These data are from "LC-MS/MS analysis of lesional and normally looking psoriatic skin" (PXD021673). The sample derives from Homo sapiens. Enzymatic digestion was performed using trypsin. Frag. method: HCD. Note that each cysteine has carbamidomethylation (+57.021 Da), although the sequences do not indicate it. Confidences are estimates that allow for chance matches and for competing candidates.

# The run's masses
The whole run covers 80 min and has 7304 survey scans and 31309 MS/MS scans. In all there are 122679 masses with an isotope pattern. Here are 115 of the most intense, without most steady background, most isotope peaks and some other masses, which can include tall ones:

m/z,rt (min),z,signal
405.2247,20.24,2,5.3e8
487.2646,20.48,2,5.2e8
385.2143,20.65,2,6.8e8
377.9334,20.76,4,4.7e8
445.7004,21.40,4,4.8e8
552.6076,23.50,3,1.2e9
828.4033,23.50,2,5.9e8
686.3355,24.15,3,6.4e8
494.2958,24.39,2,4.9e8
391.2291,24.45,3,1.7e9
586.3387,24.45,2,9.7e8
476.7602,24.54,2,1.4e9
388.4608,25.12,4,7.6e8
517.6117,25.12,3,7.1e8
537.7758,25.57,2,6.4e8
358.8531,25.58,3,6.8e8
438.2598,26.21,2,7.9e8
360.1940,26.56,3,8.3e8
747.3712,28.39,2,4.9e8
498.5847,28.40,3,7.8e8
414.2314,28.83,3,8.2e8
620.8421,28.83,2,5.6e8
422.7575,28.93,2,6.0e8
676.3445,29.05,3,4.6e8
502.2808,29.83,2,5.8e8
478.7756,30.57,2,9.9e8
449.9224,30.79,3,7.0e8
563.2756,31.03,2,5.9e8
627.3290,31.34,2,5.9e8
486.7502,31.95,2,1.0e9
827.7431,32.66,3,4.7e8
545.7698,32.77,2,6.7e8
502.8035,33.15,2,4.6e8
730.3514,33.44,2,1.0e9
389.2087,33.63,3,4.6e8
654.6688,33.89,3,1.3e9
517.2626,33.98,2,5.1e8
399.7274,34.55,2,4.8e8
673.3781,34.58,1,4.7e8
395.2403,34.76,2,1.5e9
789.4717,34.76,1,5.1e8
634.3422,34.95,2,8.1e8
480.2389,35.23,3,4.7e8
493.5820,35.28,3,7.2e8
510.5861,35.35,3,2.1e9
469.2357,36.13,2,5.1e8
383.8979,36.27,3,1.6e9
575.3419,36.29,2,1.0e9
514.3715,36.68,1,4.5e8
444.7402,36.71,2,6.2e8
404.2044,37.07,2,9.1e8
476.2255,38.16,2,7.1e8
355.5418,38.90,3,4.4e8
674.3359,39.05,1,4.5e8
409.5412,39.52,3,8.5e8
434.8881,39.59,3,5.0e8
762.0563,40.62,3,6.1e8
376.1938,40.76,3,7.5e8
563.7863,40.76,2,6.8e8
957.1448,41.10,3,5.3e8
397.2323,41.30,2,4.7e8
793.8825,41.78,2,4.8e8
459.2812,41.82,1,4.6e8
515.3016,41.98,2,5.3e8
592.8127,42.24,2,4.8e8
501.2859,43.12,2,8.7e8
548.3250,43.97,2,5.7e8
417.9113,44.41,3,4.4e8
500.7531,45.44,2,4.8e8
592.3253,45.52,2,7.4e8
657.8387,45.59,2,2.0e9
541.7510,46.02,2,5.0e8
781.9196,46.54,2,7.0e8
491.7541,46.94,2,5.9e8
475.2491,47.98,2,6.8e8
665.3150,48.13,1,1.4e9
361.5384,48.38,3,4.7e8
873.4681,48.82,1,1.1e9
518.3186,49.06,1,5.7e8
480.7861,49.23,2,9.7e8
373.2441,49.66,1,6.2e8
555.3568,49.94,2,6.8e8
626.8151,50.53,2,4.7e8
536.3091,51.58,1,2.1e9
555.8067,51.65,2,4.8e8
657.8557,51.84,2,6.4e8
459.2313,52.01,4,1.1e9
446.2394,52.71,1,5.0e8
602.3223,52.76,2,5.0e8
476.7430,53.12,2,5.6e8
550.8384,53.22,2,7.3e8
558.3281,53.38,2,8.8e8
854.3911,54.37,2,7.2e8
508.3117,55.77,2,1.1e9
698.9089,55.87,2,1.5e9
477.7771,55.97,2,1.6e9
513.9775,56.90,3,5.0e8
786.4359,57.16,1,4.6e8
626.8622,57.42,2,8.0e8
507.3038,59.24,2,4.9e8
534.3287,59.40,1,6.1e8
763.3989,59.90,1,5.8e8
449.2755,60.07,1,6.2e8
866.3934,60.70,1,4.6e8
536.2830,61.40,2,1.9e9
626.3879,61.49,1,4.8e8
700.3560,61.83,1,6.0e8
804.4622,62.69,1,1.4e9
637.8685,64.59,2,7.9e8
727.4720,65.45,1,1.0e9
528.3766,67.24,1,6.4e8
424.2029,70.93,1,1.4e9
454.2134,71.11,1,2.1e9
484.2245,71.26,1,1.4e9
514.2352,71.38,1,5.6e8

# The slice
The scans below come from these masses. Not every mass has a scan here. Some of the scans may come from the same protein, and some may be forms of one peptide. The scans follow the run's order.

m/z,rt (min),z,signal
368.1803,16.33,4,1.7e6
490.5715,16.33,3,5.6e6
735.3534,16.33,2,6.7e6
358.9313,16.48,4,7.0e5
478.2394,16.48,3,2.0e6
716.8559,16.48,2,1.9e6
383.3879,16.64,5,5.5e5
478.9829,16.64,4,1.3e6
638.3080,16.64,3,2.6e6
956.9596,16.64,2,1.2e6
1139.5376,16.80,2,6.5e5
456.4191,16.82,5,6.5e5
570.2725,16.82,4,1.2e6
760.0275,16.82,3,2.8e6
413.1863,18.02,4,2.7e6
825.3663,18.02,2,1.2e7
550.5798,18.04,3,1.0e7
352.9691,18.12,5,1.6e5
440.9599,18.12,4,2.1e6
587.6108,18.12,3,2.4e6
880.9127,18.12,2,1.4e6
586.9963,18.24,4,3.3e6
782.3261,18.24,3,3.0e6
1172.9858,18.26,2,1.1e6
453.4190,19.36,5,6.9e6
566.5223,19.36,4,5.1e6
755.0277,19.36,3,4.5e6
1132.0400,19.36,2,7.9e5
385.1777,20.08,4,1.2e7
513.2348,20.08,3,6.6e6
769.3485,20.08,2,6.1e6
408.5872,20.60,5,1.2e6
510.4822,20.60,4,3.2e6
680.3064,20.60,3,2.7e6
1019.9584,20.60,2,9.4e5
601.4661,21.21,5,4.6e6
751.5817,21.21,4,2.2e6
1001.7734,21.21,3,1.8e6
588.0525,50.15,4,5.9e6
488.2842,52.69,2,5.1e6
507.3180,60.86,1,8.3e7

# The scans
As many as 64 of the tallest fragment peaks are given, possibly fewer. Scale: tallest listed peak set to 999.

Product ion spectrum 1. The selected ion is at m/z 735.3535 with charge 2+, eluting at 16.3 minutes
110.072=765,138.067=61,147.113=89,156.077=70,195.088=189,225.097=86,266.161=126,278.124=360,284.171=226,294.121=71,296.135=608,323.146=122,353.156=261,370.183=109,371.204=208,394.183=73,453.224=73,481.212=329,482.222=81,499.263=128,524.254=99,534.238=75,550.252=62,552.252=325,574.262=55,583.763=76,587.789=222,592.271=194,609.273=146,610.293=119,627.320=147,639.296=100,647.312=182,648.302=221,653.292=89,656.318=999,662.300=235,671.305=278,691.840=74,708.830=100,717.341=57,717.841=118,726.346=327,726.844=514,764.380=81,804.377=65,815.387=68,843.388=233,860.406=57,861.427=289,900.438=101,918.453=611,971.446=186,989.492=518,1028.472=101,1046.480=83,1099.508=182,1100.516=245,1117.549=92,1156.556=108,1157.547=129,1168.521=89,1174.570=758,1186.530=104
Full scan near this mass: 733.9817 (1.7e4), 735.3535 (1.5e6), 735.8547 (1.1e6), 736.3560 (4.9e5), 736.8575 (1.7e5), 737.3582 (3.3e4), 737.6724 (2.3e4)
Candidate: SAHGQAGPHQQSHK
Probability: 99%
Marked peaks: immonium H 110.072, y1 147.113, int HG 195.088, int SH 225.097, y2-H2O 266.161, b3-H2O 278.124, y2 284.171, b3 296.135, int HGQ 323.146, b4 353.156, y3 371.204, int HQQ 394.183, b5 481.212, y4 499.263, a6 524.254, b6-H2O 534.238, b11++ 550.252, b6 552.252, y11++ 587.789, b7 609.273, y5-NH3 610.293, y5 627.320, y12-H2O++ 647.312, b13-H2O++ 653.292, y12++ 656.318, b13++ 662.300, y13++ 691.840, precursor-H2O++ 726.346, precursor-NH3++ 726.844, y6 764.380, a9 815.387, b9 843.388, y7 861.427, y8-H2O 900.438, y8 918.453, b10 971.446, y9 989.492, b11 1099.508, y10-NH3 1100.516, y10 1117.549, y11-H2O 1156.556, y11-NH3 1157.547, b12-H2O 1168.521, y11 1174.570, b12 1186.530

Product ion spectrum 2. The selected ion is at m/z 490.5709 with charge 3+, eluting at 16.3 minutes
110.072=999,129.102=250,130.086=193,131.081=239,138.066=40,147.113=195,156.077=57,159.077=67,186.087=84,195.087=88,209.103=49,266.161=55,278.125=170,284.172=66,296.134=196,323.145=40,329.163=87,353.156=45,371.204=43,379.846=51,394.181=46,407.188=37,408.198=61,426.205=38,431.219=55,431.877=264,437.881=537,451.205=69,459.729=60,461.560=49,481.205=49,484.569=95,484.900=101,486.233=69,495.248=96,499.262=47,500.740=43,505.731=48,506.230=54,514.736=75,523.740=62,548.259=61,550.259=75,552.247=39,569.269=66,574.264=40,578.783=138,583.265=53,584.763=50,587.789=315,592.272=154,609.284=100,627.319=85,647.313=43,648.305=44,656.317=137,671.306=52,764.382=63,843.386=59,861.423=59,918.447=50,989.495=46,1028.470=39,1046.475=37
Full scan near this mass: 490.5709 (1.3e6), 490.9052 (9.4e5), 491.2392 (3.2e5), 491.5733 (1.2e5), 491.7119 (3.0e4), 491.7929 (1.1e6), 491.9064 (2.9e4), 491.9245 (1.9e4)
The same neutral mass as scan 1, in a different charge state and at about the same time. Shared peaks include that scan's y4, y5, y6, y7, y8, y9, y11++ and y12++.
Candidate: SAHGQAGPHQQSHK
Probability: 99%
Marked peaks: immonium H 110.072, y1-H2O 129.102, y1-NH3 130.086, a2 131.081, y1 147.113, b2 159.077, int GQ 186.087, int HG 195.087, int AH 209.103, y2-H2O 266.161, b3-H2O 278.125, y2 284.172, b3 296.134, int HGQ 323.145, b4 353.156, y3 371.204, int HQQ 394.181, y7++ 431.219, y12+++ 437.881, y8++ 459.729, y13+++ 461.560, precursor-H2O+++ 484.569, precursor-NH3+++ 484.900, b10++ 486.233, y9++ 495.248, y4 499.262, b11++ 550.259, b6 552.247, y11-H2O++ 578.783, b12-H2O++ 584.763, y11++ 587.789, y5 627.319, y12-H2O++ 647.313, y12++ 656.317, y6 764.382, b9 843.386, y7 861.423, y8 918.447, y9 989.495

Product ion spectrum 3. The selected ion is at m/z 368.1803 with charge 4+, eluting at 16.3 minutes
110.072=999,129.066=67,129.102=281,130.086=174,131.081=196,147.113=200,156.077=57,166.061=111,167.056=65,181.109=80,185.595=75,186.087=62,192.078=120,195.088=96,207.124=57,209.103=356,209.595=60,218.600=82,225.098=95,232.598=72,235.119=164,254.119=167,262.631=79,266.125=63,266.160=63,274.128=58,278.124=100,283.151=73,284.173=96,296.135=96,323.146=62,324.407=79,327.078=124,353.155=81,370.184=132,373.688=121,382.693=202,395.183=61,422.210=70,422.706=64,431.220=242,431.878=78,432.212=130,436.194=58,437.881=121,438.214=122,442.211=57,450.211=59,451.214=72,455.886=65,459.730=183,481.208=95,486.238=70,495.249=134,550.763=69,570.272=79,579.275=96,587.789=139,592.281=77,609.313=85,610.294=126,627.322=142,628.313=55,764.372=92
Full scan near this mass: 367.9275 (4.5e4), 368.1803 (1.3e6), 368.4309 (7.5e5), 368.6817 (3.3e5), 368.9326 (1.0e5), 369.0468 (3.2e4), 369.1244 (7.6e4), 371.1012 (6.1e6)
The same neutral mass as scan 1, in a different charge state and at about the same time. Shared peaks include scan 1's b3, b4, y1, y2, y5 and y11++.
Candidate: SAHGQAGPHQQSHK
Probability: 99%
Marked peaks: immonium H 110.072, int AG 129.066, y1-H2O 129.102, y1-NH3 130.086, a2 131.081, y1 147.113, int AH-CO 181.109, int GQ 186.087, int HG 195.088, int PH-CO 207.124, int AH 209.103, int SH 225.098, b5-NH3++ 232.598, int PH 235.119, int HQ 266.125, y2-H2O 266.160, b3-H2O 278.124, y2 284.173, b3 296.135, int HGQ 323.146, b4 353.155, y6-H2O++ 373.688, y6++ 382.693, y7-H2O++ 422.210, y7-NH3++ 422.706, y7++ 431.220, y12+++ 437.881, y12+++ M+1 438.214, y8-NH3++ 451.214, y8++ 459.730, y9++ 495.249, y10-NH3++ 550.763, y11-NH3++ 579.275, y11++ 587.789, y5-H2O 609.313, y5-NH3 610.294, y5 627.322

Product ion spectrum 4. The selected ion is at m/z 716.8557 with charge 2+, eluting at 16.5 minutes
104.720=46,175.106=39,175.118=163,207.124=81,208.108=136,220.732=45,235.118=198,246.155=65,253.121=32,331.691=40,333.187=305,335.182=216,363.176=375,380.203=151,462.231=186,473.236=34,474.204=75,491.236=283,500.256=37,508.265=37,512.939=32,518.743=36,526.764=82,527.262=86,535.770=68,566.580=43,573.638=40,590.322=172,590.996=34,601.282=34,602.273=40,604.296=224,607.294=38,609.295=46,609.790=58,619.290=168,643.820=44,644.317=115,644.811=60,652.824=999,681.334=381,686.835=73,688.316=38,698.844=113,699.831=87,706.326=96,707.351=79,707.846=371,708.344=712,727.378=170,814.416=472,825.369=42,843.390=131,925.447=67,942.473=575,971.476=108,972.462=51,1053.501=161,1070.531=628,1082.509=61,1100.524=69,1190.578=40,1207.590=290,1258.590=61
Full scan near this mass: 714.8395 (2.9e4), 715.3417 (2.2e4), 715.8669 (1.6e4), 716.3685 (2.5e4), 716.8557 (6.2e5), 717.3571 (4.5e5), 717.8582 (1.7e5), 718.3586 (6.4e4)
Candidate: AGPHQQSHKESAR
Probability: 99%
Marked peaks: y1 175.118, int PH-CO 207.124, b3-H2O 208.108, int PH 235.118, y2 246.155, y3 333.187, a4 335.182, b4 363.176, y4 462.231, b5-NH3 474.204, b5 491.236, y9-H2O++ 526.764, y9-NH3++ 527.262, y9++ 535.770, y5 590.322, b6-H2O 601.282, b6-NH3 602.273, y10++ 604.296, b6 619.290, y11-H2O++ 643.820, y11-NH3++ 644.317, y11++ 652.824, y12++ 681.334, b7-H2O 688.316, b7 706.326, precursor-H2O++ 707.846, precursor-NH3++ 708.344, y6 727.378, y7 814.416, b8-H2O 825.369, b8 843.390, y8-NH3 925.447, y8 942.473, b9 971.476, y9-NH3 1053.501, y9 1070.531, b10-H2O 1082.509, b10 1100.524, y10 1207.590, b12 1258.590

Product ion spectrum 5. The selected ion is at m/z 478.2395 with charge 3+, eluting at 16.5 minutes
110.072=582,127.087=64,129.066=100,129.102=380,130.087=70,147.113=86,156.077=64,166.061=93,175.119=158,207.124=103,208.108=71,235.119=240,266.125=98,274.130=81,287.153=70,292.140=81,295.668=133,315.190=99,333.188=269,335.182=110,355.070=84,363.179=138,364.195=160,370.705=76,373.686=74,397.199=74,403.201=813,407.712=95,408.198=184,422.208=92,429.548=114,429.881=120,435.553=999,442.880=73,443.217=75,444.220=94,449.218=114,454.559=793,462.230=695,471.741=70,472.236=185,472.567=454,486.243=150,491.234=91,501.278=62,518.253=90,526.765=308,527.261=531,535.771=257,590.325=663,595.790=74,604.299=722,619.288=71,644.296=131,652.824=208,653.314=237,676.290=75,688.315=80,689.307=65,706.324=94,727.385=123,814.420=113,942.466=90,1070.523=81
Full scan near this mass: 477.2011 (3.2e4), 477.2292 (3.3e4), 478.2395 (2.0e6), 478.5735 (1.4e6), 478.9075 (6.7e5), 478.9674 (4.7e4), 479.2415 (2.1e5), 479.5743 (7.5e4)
The same neutral mass as scan 4, at another charge and at about the same time. Shared peaks include that scan's y5, y6, y7, y8, y9, y9++, y10++ and y11++.
Candidate: AGPHQQSHKESAR
Probability: 99%
Marked peaks: immonium H 110.072, b2 129.066, y1 175.119, int PH-CO 207.124, b3-H2O 208.108, int PH 235.119, int HQ 266.125, y5-NH3++ 287.153, int GPH 292.140, y5++ 295.668, y3 333.188, a4 335.182, b4 363.179, y6++ 364.195, y10+++ 403.201, y7++ 407.712, y11+++ 435.553, y4-H2O 444.220, y12+++ 454.559, y4 462.230, y8++ 471.741, precursor-H2O+++ 472.236, precursor-NH3+++ 472.567, b9++ 486.243, b5 491.234, y9-H2O++ 526.765, y9-NH3++ 527.261, y9++ 535.771, y5 590.325, y10-NH3++ 595.790, y10++ 604.299, b6 619.288, y11++ 652.824, b7-H2O 688.315, b7-NH3 689.307, b7 706.324, y6 727.385, y7 814.420, y8 942.466, y9 1070.523

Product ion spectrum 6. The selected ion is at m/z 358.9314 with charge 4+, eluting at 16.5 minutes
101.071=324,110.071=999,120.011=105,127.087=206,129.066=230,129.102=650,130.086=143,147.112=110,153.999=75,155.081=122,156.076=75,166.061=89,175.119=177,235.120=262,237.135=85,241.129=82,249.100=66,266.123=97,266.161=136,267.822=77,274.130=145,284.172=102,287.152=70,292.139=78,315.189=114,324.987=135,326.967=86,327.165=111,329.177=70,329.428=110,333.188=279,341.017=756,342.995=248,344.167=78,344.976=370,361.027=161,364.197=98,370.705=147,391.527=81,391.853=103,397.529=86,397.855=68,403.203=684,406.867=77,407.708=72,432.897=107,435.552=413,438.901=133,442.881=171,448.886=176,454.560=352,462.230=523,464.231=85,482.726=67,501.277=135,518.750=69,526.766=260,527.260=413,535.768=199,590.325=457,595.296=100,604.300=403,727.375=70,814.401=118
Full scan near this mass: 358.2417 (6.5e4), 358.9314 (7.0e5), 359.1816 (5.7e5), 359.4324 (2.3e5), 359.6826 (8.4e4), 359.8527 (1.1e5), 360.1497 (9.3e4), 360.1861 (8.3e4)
Same neutral mass as scan 5, at another charge and at about the same time. Recurring here: that scan's y6, y6++, y7++, y9++, y10++, y10+++, y11+++ and y12+++.
Candidate: AGPHQQSHKESAR
Probability: 99%
Marked peaks: a2 101.071, immonium H 110.071, int GP-CO 127.087, b2 129.066, int GP 155.081, y1 175.119, int PH 235.120, int HQ 266.123, int HK 266.161, y5-NH3++ 287.152, int GPH 292.139, y3 333.188, y6++ 364.197, y10+++ 403.203, y7++ 407.708, y11+++ 435.552, y12+++ 454.560, y4 462.230, y9-H2O++ 526.766, y9-NH3++ 527.260, y9++ 535.768, y5 590.325, y10-H2O++ 595.296, y10++ 604.300, y6 727.375

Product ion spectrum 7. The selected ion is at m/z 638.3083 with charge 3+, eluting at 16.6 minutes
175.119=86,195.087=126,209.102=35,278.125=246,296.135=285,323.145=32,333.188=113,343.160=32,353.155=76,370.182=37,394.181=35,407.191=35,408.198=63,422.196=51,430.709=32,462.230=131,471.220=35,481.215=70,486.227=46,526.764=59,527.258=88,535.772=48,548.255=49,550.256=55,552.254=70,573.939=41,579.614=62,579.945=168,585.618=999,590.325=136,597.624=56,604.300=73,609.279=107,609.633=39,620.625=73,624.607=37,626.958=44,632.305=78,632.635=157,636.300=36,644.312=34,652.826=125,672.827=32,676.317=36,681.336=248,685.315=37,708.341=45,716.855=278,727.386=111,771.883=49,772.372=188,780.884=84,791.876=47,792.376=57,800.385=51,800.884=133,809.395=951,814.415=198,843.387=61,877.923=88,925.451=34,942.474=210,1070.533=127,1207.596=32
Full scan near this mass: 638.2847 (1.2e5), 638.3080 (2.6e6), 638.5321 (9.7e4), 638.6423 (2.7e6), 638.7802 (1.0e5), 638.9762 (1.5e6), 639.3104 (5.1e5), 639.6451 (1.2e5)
Compared with scan 1, the neutral mass is about 443.21 Da heavier. Shared peaks include scan 1's b3, b4, b5, b6, b7, b9 and b11++. Shifted by that mass: scan 1's y1 to 590.325 (y5 here), y2 to 727.386 (y6 here), y3 to 814.415 (y7 here), y4 to 942.474 (y8 here), y5 to 1070.533 (y9 here).
Candidate: SAHGQAGPHQQSHKESAR
Probability: 99%
Marked peaks: y1 175.119, int HG 195.087, int AH 209.102, b3-H2O 278.125, b3 296.135, int HGQ 323.145, y3 333.188, b4 353.155, int HQQ 394.181, b9++ 422.196, y4 462.230, b5 481.215, b10++ 486.227, y9-H2O++ 526.764, y9-NH3++ 527.258, y9++ 535.772, b11++ 550.256, b6 552.254, y16+++ 585.618, y5 590.325, y10++ 604.300, b7 609.279, precursor-H2O+++ 632.305, precursor-NH3+++ 632.635, y11-NH3++ 644.312, y11++ 652.826, y12-NH3++ 672.827, y12++ 681.336, y13-NH3++ 708.341, y13++ 716.855, y6 727.386, y14-H2O++ 771.883, y14-NH3++ 772.372, y14++ 780.884, y15-H2O++ 800.385, y15-NH3++ 800.884, y15++ 809.395, y7 814.415, b9 843.387, y16++ 877.923, y8-NH3 925.451, y8 942.474, y9 1070.533, y10 1207.596

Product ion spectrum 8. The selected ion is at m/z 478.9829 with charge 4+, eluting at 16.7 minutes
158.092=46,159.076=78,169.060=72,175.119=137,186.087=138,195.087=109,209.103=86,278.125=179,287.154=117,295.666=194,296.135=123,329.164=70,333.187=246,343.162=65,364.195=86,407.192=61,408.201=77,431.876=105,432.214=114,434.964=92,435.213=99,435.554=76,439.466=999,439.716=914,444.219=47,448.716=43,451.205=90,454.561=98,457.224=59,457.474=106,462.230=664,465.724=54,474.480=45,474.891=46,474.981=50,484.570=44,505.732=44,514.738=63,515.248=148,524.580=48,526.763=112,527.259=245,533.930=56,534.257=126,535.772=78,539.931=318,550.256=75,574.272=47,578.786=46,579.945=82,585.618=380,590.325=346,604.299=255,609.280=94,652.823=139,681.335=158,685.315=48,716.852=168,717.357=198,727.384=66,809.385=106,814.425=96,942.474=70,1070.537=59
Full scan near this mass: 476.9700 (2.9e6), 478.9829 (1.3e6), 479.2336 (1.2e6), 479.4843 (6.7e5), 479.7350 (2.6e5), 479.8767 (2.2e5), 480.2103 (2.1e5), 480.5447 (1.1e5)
The same neutral mass as scan 7, at another charge and at about the same time. Recurring here: that scan's y9, y9++, y10++, y11++, y12++, y13++, y15++ and y16+++.
Candidate: SAHGQAGPHQQSHKESAR
Probability: 99%
Marked peaks: y1-NH3 158.092, b2 159.076, y1 175.119, int GQ 186.087, int HG 195.087, int AH 209.103, b3-H2O 278.125, y5-NH3++ 287.154, y5++ 295.666, b3 296.135, y3 333.187, y6++ 364.195, y11+++ 435.554, y16++++ 439.466, y16++++ M+1 439.716, y4-H2O 444.219, y12+++ 454.561, y17++++ 457.224, y17++++ M+1 457.474, y4 462.230, precursor-H2O++++ 474.480, b14+++ 484.570, y9-H2O++ 526.763, y9-NH3++ 527.259, y9++ 535.772, y15+++ 539.931, b11++ 550.256, y16+++ 585.618, y5 590.325, y10++ 604.299, b7 609.280, y11++ 652.823, y12++ 681.335, y13++ 716.852, y13++ M+1 717.357, y6 727.384, y15++ 809.385, y7 814.425, y8 942.474, y9 1070.537

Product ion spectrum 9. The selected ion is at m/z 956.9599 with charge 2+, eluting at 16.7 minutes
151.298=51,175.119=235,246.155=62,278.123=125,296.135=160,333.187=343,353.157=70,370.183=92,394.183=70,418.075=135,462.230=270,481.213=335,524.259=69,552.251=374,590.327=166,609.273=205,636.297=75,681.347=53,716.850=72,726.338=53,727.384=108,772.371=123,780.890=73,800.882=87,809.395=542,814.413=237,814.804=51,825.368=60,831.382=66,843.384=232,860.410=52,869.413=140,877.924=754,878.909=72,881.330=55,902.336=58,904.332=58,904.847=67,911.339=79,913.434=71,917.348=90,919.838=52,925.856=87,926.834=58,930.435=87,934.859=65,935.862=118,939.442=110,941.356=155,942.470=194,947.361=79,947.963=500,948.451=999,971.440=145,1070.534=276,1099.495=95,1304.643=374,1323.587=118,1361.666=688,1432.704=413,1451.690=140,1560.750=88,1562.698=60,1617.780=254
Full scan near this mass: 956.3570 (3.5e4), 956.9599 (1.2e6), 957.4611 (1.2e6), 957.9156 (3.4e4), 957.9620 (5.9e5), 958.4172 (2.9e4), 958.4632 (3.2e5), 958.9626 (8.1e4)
Same neutral mass as scan 7, in a different charge state and at about the same time. The peaks in common include scan 7's y6, y7, y8, y9, y13++, y14++, y15++ and y16++.
Candidate: SAHGQAGPHQQSHKESAR
Probability: 99%
Marked peaks: y1 175.119, y2 246.155, b3-H2O 278.123, b3 296.135, y3 333.187, b4 353.157, int HQQ 394.183, y4 462.230, b5 481.213, a6 524.259, b6 552.251, y5 590.327, b7 609.273, y13++ 716.850, b14++ 726.338, y6 727.384, y14-NH3++ 772.371, y14++ 780.890, y15-NH3++ 800.882, y15++ 809.395, y7 814.413, b9-H2O 825.368, b9 843.384, y16-NH3++ 869.413, y16++ 877.924, y17++ 913.434, y8 942.470, precursor-H2O++ 947.963, precursor-NH3++ 948.451, b10 971.440, y9 1070.534, b11 1099.495, y11 1304.643, b13 1323.587, y12 1361.666, y13 1432.704, b14 1451.690, y14 1560.750, y15 1617.780

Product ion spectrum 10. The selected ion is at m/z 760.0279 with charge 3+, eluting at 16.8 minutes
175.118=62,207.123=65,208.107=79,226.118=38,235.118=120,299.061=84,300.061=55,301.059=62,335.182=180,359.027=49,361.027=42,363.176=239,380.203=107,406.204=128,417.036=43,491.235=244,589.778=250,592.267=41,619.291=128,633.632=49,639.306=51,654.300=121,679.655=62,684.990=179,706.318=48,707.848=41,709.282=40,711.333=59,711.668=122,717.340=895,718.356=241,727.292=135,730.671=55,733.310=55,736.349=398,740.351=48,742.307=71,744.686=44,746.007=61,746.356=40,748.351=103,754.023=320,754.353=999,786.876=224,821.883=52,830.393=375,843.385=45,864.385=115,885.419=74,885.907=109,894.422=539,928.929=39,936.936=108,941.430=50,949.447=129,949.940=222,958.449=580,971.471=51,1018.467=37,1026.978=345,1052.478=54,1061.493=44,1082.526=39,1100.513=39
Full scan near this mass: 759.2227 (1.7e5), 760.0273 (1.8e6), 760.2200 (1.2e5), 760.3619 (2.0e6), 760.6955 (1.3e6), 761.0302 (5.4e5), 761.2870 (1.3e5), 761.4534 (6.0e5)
Against scan 4, this peptide measures about 845.37 Da heavier. The peaks in common include scan 4's b4, b5, b6, b7, b8, b9, b10 and y1. Moved by the same mass, divided by the ion's charge: that scan's y9++ to 958.449 (y18++ here), y10++ to 1026.978 (y19++ here).
Candidate: AGPHQQSHKESARGQSGESSGR
Probability: 99%
Marked peaks: y1 175.118, int PH-CO 207.123, b3-H2O 208.107, b3 226.118, int PH 235.118, a4 335.182, b4 363.176, y4 406.204, b5 491.235, y12++ 589.778, y6 592.267, b6 619.291, y13++ 654.300, y19+++ 684.990, b7 706.318, b13++ 707.848, y20+++ 717.340, y21+++ 736.349, precursor-H2O+++ 754.023, precursor-NH3+++ 754.353, y15++ 786.876, y16-NH3++ 821.883, y16++ 830.393, b8 843.385, y9 864.385, y17-H2O++ 885.419, y17-NH3++ 885.907, y17++ 894.422, b18++ 936.936, y18-H2O++ 949.447, y18-NH3++ 949.940, y18++ 958.449, b9 971.471, y19-NH3++ 1018.467, y19++ 1026.978, b21++ 1052.478, b10 1100.513

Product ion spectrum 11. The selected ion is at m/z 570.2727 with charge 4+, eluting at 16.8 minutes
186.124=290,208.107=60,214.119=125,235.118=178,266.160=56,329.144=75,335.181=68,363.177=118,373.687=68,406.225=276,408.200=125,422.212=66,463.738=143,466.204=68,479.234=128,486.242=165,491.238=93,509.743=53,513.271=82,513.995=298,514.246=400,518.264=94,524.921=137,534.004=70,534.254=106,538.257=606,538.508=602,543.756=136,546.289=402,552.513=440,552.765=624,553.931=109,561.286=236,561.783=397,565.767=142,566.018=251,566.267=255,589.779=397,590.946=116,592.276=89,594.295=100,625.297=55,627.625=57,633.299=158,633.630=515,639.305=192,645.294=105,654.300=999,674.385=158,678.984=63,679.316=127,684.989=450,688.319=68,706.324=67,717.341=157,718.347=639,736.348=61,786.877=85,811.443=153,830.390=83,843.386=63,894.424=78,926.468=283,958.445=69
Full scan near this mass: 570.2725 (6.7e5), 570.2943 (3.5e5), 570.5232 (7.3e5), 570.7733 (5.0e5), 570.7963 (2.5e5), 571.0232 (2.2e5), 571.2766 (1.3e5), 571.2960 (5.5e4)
Same neutral mass as scan 10, at another charge and at about the same time. Recurring here: that scan's y12++, y13++, y15++, y16++, y17++, y18++, y19+++ and y20+++.
Candidate: AGPHQQSHKESARGQSGESSGR
Probability: 99%
Marked peaks: b3-H2O 208.107, a4 335.181, b4 363.177, y14+++ 479.234, b9++ 486.242, b5 491.238, y19++++ 513.995, y19++++ M+1 514.246, y15+++ 524.921, y20++++ 538.257, y20++++ M+1 538.508, y21++++ 552.513, y21++++ M+1 552.765, y16+++ 553.931, precursor-H2O++++ 565.767, precursor-NH3++++ 566.018, precursor-NH3++++ M+1 566.267, y12++ 589.779, y18+++ 639.305, y13-H2O++ 645.294, y13++ 654.300, y19+++ 684.989, b7-H2O 688.319, b7 706.324, y20+++ 717.341, y14++ 718.347, y15++ 786.877, y16++ 830.390, b8 843.386, y17++ 894.424, y18++ 958.445

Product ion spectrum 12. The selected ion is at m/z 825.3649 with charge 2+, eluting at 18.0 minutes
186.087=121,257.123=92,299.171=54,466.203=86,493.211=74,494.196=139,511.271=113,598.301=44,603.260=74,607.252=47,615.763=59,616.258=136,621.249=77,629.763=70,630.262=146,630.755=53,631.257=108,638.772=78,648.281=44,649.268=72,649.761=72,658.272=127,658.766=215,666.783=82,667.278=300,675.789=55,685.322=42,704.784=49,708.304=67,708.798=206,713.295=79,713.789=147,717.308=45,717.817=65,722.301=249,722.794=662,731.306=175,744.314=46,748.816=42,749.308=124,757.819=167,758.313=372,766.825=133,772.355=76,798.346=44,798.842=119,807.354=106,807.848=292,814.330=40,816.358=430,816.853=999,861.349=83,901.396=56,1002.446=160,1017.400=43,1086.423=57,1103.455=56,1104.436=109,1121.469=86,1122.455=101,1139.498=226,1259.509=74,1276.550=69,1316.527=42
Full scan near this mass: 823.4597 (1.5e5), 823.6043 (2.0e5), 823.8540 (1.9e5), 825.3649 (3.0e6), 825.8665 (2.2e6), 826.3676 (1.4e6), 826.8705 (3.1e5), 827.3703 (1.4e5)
Candidate: QSGTHHTESSSHGQAV
Probability: 99%
Marked peaks: int GQ 186.087, int GQA 257.123, y3-H2O 299.171, b5-H2O 493.211, b5-NH3 494.196, y6 598.301, b12-H2O++ 629.763, b6-H2O 630.262, b6-NH3 631.257, b12++ 638.772, b6 648.281, b13-H2O++ 658.272, b13-NH3++ 658.766, b13++ 667.278, y7 685.322, y14++ 717.817, b14-H2O++ 722.301, b14-NH3++ 722.794, b14++ 731.306, b15-H2O++ 757.819, b15-NH3++ 758.313, b15++ 766.825, y8 772.355, precursor-H2O++ 816.358, precursor-NH3++ 816.853, b8-NH3 861.349, y9 901.396, y10 1002.446, b11-H2O 1121.469, b11-NH3 1122.455, y11 1139.498, b12-NH3 1259.509, b13-NH3 1316.527

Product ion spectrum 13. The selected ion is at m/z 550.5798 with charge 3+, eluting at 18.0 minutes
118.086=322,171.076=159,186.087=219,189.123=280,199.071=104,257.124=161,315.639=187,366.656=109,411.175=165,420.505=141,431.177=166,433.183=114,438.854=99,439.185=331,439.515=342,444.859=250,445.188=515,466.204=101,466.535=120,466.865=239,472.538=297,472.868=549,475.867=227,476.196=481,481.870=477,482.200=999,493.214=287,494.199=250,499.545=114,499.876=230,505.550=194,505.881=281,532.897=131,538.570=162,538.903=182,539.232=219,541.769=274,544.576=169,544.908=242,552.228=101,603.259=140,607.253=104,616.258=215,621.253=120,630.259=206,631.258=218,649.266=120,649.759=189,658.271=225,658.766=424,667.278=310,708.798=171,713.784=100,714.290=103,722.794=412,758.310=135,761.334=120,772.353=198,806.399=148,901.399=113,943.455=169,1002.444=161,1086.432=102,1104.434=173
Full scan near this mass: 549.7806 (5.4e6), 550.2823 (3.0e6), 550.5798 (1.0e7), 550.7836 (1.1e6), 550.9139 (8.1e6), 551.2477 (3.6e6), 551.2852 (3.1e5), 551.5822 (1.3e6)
The same neutral mass as scan 12, at another charge and at about the same time. Recurring here: scan 12's b13++, y8, y9 and y10.
Candidate: QSGTHHTESSSHGQAV
Probability: 90%
Marked peaks: y1 118.086, y2 189.123, b2-NH3 199.071, int GQA 257.124, b6-H2O++ 315.639, b7-NH3++ 366.656, b8-NH3++ 431.177, b5-H2O 493.214, b5-NH3 494.199, precursor-H2O+++ 544.576, precursor-NH3+++ 544.908, b12-NH3++ 630.259, b6-NH3 631.258, b13-H2O++ 658.271, b13-NH3++ 658.766, b13++ 667.278, b14-NH3++ 722.794, b15-NH3++ 758.310, y15++ 761.334, y8 772.353, y9 901.399, y10 1002.444

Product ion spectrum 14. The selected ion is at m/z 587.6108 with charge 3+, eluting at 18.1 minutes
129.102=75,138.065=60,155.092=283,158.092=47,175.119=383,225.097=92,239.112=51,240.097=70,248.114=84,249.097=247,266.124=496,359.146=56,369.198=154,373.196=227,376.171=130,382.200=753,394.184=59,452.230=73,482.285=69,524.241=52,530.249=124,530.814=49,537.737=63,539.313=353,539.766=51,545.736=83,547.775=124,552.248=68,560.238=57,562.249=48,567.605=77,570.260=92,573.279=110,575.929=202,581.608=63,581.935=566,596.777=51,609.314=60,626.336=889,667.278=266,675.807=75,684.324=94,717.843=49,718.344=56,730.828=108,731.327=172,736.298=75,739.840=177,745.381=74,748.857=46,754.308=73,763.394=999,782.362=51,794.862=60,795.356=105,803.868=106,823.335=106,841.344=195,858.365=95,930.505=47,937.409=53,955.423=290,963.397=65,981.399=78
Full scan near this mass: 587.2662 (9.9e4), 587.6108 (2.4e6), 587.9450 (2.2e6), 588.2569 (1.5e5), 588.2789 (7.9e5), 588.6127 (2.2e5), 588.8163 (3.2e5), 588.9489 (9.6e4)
Candidate: HQQSADSSR[Deamidated]HSGIGHR
Probability: 90%
Marked peaks: y1-NH3 158.092, y1 175.119, int HS 225.097, b2-H2O 248.114, b2-NH3 249.097, b2 266.124, y3 369.198, y7-H2O++ 373.196, b3-H2O 376.171, y7++ 382.200, b3 394.184, y8-NH3++ 452.230, y4 482.285, y10++ 547.775, b5 552.248, precursor-H2O+++ 581.608, precursor-NH3+++ 581.935, y11-NH3++ 596.777, y6-NH3 609.314, y6 626.336, b6 667.278, y13-NH3++ 675.807, y13++ 684.324, b7-H2O 736.298, y14-NH3++ 739.840, y7-H2O 745.381, b7 754.308, y7 763.394, y15-NH3++ 803.868, b8-H2O 823.335, b8 841.344, b9-NH3 981.399

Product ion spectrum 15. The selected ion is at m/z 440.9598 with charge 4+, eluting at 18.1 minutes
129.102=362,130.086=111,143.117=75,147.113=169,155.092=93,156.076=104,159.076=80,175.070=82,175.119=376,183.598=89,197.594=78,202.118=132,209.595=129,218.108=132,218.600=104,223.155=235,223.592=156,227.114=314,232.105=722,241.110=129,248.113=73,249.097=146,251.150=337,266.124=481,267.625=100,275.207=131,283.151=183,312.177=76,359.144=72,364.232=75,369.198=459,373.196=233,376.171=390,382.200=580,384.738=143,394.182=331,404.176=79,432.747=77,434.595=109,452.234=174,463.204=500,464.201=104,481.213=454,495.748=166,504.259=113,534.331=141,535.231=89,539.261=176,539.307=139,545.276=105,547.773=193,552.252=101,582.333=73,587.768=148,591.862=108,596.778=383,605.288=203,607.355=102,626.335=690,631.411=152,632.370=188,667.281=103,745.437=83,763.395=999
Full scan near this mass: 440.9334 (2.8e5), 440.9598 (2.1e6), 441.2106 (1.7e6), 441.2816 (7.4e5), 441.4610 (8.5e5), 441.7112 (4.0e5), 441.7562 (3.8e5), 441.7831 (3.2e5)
The same neutral mass as scan 14, at another charge and at about the same time. The peaks in common include that scan's b5, b6, y1, y3, y6, y7, y7++ and y10++.
Candidate: HQQSADSSR[Deamidated]HSGIGHR
Probability: 90%
Marked peaks: int SA 159.076, int SS 175.070, y1 175.119, b3++ 197.594, b4-H2O++ 232.105, b4++ 241.110, b2-H2O 248.113, b2-NH3 249.097, b2 266.124, b5-H2O++ 267.625, y2 312.177, y3 369.198, y7-H2O++ 373.196, b3-H2O 376.171, y7++ 382.200, b3 394.182, y8-NH3++ 452.234, b4-H2O 463.204, b4 481.213, y9-NH3++ 495.748, y9++ 504.259, y10-NH3++ 539.261, y5 539.307, y10++ 547.773, b5 552.252, y11-NH3++ 596.778, y11++ 605.288, y6 626.335, b6 667.281, y7 763.395

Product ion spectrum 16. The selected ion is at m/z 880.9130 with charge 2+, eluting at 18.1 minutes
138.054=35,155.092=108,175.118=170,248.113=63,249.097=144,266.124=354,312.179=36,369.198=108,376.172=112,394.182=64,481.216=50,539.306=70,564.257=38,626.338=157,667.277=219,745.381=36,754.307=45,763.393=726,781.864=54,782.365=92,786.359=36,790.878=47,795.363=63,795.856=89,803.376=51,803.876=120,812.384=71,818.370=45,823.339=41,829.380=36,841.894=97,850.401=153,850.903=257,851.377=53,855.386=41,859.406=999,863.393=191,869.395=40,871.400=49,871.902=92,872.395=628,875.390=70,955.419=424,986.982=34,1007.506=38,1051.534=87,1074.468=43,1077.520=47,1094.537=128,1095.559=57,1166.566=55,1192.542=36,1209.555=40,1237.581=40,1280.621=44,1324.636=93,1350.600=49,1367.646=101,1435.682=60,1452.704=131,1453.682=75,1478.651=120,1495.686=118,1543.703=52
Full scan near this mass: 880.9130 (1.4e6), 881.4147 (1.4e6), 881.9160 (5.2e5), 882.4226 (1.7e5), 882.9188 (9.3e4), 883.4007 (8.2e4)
The same neutral mass as scan 14, at another charge and at about the same time. Recurring here: that scan's b2, b3, b6, b7, y1, y3, y6 and y7.
Candidate: HQQSADSSR[Deamidated]HSGIGHR
Probability: 90%
Marked peaks: y1 175.118, b2-H2O 248.113, b2-NH3 249.097, b2 266.124, y2 312.179, y3 369.198, b3-H2O 376.172, b3 394.182, b4 481.216, y5 539.306, y6 626.338, b6 667.277, y7-H2O 745.381, b7 754.307, y7 763.393, y15-H2O++ 803.376, y15-NH3++ 803.876, y15++ 812.384, b8-H2O 823.339, precursor-H2O++ 871.902, precursor-NH3++ 872.395, y9 1007.506, y10-NH3 1077.520, y10 1094.537, y11-NH3 1192.542, y11 1209.555, y12 1280.621, y13-NH3 1350.600, y13 1367.646, y14-NH3 1478.651, y14 1495.686

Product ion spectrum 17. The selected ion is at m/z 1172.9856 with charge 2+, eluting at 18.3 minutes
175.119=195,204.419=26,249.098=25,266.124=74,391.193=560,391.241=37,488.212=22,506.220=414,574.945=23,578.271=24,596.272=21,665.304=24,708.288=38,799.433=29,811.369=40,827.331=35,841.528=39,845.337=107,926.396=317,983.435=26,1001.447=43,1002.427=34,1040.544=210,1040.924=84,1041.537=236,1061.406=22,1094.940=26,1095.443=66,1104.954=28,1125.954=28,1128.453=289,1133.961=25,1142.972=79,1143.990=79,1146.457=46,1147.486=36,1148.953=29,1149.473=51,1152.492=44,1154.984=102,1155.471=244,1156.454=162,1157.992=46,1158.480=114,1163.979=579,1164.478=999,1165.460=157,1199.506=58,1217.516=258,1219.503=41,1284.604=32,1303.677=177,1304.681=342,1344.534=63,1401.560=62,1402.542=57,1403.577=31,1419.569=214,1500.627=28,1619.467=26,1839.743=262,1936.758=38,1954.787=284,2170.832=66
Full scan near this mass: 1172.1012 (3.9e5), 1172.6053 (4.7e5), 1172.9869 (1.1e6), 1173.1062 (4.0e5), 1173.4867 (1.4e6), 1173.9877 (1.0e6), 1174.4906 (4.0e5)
Candidate: HQGSSVSQDSDSERHSDDSER
Probability: 99%
Marked peaks: y1 175.119, b2-NH3 249.098, b2 266.124, y3 391.193, y4-H2O 488.212, y4 506.220, b6-H2O 578.271, b6 596.272, b7-H2O 665.304, y6 708.288, b8 811.369, y7-H2O 827.331, y7 845.337, b9 926.396, y8-H2O 983.435, y8 1001.447, y20-H2O++ 1095.443, b11 1128.453, precursor-H2O++ 1163.979, precursor-NH3++ 1164.478, y10-H2O 1199.506, y10 1217.516, b13 1344.534, y12-H2O 1401.560, y12-NH3 1402.542, y12 1419.569, b14 1500.627, b17 1839.743, b18-H2O 1936.758, b18 1954.787, b20 2170.832

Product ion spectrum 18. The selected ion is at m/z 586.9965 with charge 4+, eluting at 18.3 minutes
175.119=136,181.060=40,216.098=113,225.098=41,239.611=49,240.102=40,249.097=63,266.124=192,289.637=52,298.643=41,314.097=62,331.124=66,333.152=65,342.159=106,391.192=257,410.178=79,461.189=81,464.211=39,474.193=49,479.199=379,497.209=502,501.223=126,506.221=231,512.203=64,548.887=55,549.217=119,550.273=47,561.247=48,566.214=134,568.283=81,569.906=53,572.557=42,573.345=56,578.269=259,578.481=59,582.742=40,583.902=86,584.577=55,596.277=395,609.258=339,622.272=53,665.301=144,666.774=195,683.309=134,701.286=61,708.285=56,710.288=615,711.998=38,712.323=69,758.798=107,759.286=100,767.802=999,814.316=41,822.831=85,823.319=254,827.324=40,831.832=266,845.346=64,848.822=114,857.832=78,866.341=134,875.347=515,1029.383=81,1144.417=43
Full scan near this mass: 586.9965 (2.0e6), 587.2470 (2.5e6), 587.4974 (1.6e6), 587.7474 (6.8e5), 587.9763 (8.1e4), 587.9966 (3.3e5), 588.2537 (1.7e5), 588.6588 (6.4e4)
The same neutral mass as scan 17, in a different charge state and at about the same time. The peaks in common include that scan's b2, b6, y1, y3, y4 and y6.
Candidate: HQGSSVSQDSDSERHSDDSER
Probability: 99%
Marked peaks: y1 175.119, int SQ 216.098, int HS 225.098, b5-H2O++ 240.102, b2-NH3 249.097, b2 266.124, b6-H2O++ 289.637, b6++ 298.643, int SQD 331.124, b7-H2O++ 333.152, b7++ 342.159, y3 391.192, b4 410.178, b5-H2O 479.199, b5 497.209, y8++ 501.223, y4 506.221, y13+++ 512.203, a6 568.283, b6-H2O 578.269, precursor-NH3++++ 582.742, y15+++ 583.902, b6 596.277, y10++ 609.258, b7-H2O 665.301, y11++ 666.774, b7 683.309, y12-H2O++ 701.286, y6 708.285, y12++ 710.288, y13-H2O++ 758.798, y13-NH3++ 759.286, y13++ 767.802, y14-H2O++ 822.831, y14-NH3++ 823.319, y7-H2O 827.324, y14++ 831.832, y15-H2O++ 866.341, y15++ 875.347

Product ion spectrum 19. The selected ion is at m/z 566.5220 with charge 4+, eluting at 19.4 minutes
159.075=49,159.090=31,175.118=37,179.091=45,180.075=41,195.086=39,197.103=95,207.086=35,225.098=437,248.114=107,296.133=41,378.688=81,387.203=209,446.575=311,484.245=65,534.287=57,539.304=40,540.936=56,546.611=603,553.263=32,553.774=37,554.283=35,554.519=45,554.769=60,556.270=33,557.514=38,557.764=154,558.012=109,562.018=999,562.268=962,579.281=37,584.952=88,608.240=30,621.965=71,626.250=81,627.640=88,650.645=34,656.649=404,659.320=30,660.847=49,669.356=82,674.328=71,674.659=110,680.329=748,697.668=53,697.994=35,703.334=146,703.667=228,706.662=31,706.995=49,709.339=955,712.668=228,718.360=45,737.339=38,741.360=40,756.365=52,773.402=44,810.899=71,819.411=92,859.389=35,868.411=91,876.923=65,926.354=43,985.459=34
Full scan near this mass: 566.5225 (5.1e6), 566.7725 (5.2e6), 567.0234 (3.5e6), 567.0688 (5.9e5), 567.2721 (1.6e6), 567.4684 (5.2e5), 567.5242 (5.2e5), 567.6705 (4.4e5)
Candidate: HSASQDGQDTIRGHPGSSRGGR
Probability: 90%
Marked peaks: int SA 159.075, y1 175.118, int GH 195.086, a2 197.103, b2-H2O 207.086, b2 225.098, b3 296.133, y8-NH3++ 378.688, y8++ 387.203, y13+++ 446.575, y10++ 484.245, y16+++ 546.611, y11-NH3++ 553.774, precursor-H2O++++ 562.018, precursor-NH3++++ 562.268, y17+++ 584.952, b6-H2O 608.240, b6 626.250, y18+++ 627.640, y19+++ 656.649, y7-NH3 659.320, y13-NH3++ 660.847, y13++ 669.356, y20+++ 680.329, y21+++ 709.339, y14-NH3++ 718.360, y8-NH3 756.365, y8 773.402, y16-NH3++ 810.899, y16++ 819.411, y17-NH3++ 868.411, y17++ 876.923, b9 926.354

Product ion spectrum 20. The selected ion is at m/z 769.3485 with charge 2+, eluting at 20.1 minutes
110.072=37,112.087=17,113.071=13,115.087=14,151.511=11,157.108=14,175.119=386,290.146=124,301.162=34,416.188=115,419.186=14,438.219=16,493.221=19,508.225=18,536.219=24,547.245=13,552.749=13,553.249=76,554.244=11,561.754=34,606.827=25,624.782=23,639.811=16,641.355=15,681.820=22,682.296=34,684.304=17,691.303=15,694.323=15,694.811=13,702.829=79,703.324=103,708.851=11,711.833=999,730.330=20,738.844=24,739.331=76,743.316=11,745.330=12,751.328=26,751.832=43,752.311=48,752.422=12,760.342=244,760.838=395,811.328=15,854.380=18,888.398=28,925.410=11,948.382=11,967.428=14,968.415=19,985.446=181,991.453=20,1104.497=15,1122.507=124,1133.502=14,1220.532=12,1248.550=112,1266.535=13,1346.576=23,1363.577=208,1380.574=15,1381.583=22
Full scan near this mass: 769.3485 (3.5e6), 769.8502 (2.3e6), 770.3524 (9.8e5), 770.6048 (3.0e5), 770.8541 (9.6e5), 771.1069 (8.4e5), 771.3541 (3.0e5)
Candidate: DGSRHPGFHQEDR
Probability: 99%
Marked peaks: immonium H 110.072, immonium R-NH3 112.087, y1-H2O 157.108, y1 175.119, y2 290.146, int GSR 301.162, b4 416.188, y3 419.186, int GSRH 438.219, y8++ 493.221, b5-NH3 536.219, y4 547.245, y9-H2O++ 552.749, b5 553.249, y9++ 561.754, b11++ 624.782, y10++ 639.811, b12++ 682.296, y5 684.304, y12-H2O++ 702.829, y12-NH3++ 703.324, y12++ 711.833, precursor-H2O++ 760.342, precursor-NH3++ 760.838, b8 854.380, y7 888.398, y8-H2O 967.428, y8-NH3 968.415, y8 985.446, b9 991.453, y9-H2O 1104.497, y9 1122.507, b11 1248.550, b12 1363.577

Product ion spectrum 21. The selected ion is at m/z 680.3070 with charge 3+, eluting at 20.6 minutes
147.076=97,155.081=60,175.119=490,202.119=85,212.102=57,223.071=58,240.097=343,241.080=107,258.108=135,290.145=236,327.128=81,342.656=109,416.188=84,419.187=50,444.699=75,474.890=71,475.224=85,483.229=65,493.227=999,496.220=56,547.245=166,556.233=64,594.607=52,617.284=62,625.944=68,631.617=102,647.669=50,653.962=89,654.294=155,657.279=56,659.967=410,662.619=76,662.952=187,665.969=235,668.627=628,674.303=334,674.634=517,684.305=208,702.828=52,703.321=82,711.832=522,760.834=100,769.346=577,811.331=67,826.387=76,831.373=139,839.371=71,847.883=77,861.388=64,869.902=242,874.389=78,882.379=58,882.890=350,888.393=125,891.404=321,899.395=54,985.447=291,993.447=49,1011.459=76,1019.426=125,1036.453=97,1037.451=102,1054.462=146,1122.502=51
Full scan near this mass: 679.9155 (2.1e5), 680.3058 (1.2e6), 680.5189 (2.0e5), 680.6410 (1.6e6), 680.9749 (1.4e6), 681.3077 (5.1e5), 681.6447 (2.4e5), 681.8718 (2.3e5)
Compared with scan 20, this peptide measures about 501.22 Da heavier. The peaks in common include scan 20's y3, y4, y5, y7, y8, y8++, y9 and y12++. Shifted by that mass: that scan's b5 to 1054.462 (b9 here).
Candidate: EQSR[Deamidated]DGSRHPGFHQEDR
Probability: 90%
Marked peaks: int PG 155.081, y1 175.119, b2-H2O 240.097, b2-NH3 241.080, b2 258.108, y2 290.145, b3-H2O 327.128, y5++ 342.656, y6++ 416.188, y3 419.187, y7++ 444.699, y8++ 493.227, y4 547.245, y15+++ 594.607, precursor-H2O+++ 674.303, precursor-NH3+++ 674.634, y5 684.305, y12-H2O++ 702.828, y12-NH3++ 703.321, y12++ 711.832, y13-NH3++ 760.834, y13++ 769.346, y6 831.373, y14-NH3++ 839.371, y14++ 847.883, y15-NH3++ 882.890, y7 888.393, y15++ 891.404, b8-H2O 899.395, y8 985.447, b9-H2O 1036.453, b9-H2O M+1 1037.451, b9 1054.462, y9 1122.502

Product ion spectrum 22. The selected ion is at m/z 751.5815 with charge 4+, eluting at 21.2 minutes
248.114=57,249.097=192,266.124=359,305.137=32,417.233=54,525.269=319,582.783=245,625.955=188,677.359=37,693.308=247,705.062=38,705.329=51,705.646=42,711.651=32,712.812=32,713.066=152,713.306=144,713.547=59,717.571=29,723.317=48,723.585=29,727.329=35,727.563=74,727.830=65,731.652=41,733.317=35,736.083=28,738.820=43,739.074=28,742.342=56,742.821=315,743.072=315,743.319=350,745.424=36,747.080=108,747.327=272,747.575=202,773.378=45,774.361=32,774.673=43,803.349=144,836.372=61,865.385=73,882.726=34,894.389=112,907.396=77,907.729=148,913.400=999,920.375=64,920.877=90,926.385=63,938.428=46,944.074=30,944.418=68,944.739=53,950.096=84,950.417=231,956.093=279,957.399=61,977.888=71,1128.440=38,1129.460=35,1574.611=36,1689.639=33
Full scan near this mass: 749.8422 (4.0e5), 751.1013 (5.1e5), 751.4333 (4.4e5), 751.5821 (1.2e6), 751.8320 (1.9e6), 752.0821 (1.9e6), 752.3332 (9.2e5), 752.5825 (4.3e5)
Compared with scan 18, the neutral mass is about 658.34 Da heavier. Recurring here: scan 18's b2. Moved by the same mass, divided by the ion's charge: scan 18's y10++ to 938.428 (y17++ here), y13+++ to 731.652 (y20+++ here), y15+++ to 803.349 (y22+++ here).
Candidate: HQGSSVSQDSDSERHSDDSERLSGSASR
Probability: 90%
Marked peaks: b2-H2O 248.114, b2-NH3 249.097, b2 266.124, b3-H2O 305.137, y8++ 417.233, y10++ 525.269, y11++ 582.783, y17+++ 625.955, y7 677.359, y19+++ 693.308, y20+++ 731.652, precursor-H2O++++ 747.080, precursor-NH3++++ 747.327, precursor-NH3++++ M+1 747.575, y22+++ 803.349, y23+++ 836.372, y24+++ 865.385, y25+++ 894.389, y26+++ 913.400, b17++ 920.375, b17++ M+1 920.877, b9 926.385, y17++ 938.428, y27+++ 956.093, b18++ 977.888, b11 1128.440

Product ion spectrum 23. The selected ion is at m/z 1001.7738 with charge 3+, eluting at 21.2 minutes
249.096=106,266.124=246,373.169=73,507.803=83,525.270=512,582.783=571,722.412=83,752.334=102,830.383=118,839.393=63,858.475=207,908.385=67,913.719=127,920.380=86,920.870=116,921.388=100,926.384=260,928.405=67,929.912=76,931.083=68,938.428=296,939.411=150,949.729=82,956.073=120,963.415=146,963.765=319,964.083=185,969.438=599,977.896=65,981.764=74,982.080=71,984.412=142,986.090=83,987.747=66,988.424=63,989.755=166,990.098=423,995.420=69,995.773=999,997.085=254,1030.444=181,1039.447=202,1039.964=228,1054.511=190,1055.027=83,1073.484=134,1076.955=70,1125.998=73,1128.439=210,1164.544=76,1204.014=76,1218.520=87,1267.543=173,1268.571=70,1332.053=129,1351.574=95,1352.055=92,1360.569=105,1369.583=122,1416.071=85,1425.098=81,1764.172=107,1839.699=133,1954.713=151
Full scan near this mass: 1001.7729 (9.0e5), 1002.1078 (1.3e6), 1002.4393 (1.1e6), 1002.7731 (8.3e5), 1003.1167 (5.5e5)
Same neutral mass as scan 22, in a different charge state and at about the same time. Shared peaks include scan 22's b9, b11, b17++, b18++, y10++, y11++, y17++ and y27+++.
Candidate: HQGSSVSQDSDSERHSDDSERLSGSASR
Probability: 90%
Marked peaks: b2-NH3 249.096, b2 266.124, y10++ 525.270, y11++ 582.783, y14++ 752.334, y15++ 830.383, b9-H2O 908.385, b17++ 920.380, b9 926.384, y17-NH3++ 929.912, y17++ 938.428, y27+++ 956.073, b18++ 977.896, b10-H2O 995.420, precursor-H2O+++ 995.773, y19-H2O++ 1030.444, y19++ 1039.447, b11 1128.439, y11 1164.544, y25-H2O++ 1332.053, y26-H2O++ 1360.569, y26++ 1369.583, y27-NH3++ 1425.098, b17 1839.699

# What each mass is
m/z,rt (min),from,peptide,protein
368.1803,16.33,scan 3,SAHGQAGPHQQSHK,FLG
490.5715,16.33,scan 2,SAHGQAGPHQQSHK,FLG
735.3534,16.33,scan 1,SAHGQAGPHQQSHK,FLG
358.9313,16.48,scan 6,AGPHQQSHKESAR,FLG
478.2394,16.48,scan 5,AGPHQQSHKESAR,FLG
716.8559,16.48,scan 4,AGPHQQSHKESAR,FLG
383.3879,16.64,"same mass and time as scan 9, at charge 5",SAHGQAGPHQQSHKESAR,FLG
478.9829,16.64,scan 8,SAHGQAGPHQQSHKESAR,FLG
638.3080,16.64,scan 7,SAHGQAGPHQQSHKESAR,FLG
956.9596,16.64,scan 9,SAHGQAGPHQQSHKESAR,FLG
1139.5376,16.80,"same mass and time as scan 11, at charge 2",AGPHQQSHKESARGQSGESSGR,FLG
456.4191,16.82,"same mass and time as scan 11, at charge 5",AGPHQQSHKESARGQSGESSGR,FLG
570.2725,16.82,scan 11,AGPHQQSHKESARGQSGESSGR,FLG
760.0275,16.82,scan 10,AGPHQQSHKESARGQSGESSGR,FLG
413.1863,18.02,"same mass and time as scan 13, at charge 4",QSGTHHTESSSHGQAV,FLG
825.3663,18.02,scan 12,QSGTHHTESSSHGQAV,FLG
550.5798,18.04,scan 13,QSGTHHTESSSHGQAV,FLG
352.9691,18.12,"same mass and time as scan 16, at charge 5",HQQSADSSR[Deamidated]HSGIGHR,FLG
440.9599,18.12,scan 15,HQQSADSSR[Deamidated]HSGIGHR,FLG
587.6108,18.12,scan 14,HQQSADSSR[Deamidated]HSGIGHR,FLG
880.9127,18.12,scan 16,HQQSADSSR[Deamidated]HSGIGHR,FLG
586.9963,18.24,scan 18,HQGSSVSQDSDSERHSDDSER,FLG
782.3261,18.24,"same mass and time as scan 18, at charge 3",HQGSSVSQDSDSERHSDDSER,FLG
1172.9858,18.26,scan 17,HQGSSVSQDSDSERHSDDSER,FLG
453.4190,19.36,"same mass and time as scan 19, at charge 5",HSASQDGQDTIRGHPGSSRGGR,FLG
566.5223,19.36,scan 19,HSASQDGQDTIRGHPGSSRGGR,FLG
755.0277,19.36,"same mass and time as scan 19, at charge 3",HSASQDGQDTIRGHPGSSRGGR,FLG
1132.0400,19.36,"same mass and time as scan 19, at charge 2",HSASQDGQDTIRGHPGSSRGGR,FLG
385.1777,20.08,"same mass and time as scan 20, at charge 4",DGSRHPGFHQEDR,FLG
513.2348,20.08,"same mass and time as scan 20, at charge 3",DGSRHPGFHQEDR,FLG
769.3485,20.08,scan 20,DGSRHPGFHQEDR,FLG
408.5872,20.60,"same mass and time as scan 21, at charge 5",EQSR[Deamidated]DGSRHPGFHQEDR,FLG
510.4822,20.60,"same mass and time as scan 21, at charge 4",EQSR[Deamidated]DGSRHPGFHQEDR,FLG
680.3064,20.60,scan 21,EQSR[Deamidated]DGSRHPGFHQEDR,FLG
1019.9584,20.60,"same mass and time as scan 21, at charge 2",EQSR[Deamidated]DGSRHPGFHQEDR,FLG
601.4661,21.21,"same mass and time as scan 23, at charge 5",HQGSSVSQDSDSERHSDDSERLSGSASR,FLG
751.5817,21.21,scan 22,HQGSSVSQDSDSERHSDDSERLSGSASR,FLG
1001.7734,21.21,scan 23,HQGSSVSQDSDSERHSDDSERLSGSASR,FLG
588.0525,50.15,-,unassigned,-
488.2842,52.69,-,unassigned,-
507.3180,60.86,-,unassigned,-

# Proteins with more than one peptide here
- Scans 1, 2, 3, 4, 5, 6, 7, 8, 9, 10, 11, 12, 13, 14, 15, 16, 17, 18, 19, 20, 21, 22 and 23: 11 peptides of Filaggrin (FLG, P20930). These scans cover residues 1265-1292, 1300-1316, 1328-1343, 1361-1376, 1411-1437 and 1479-1500 of its 4061 residues.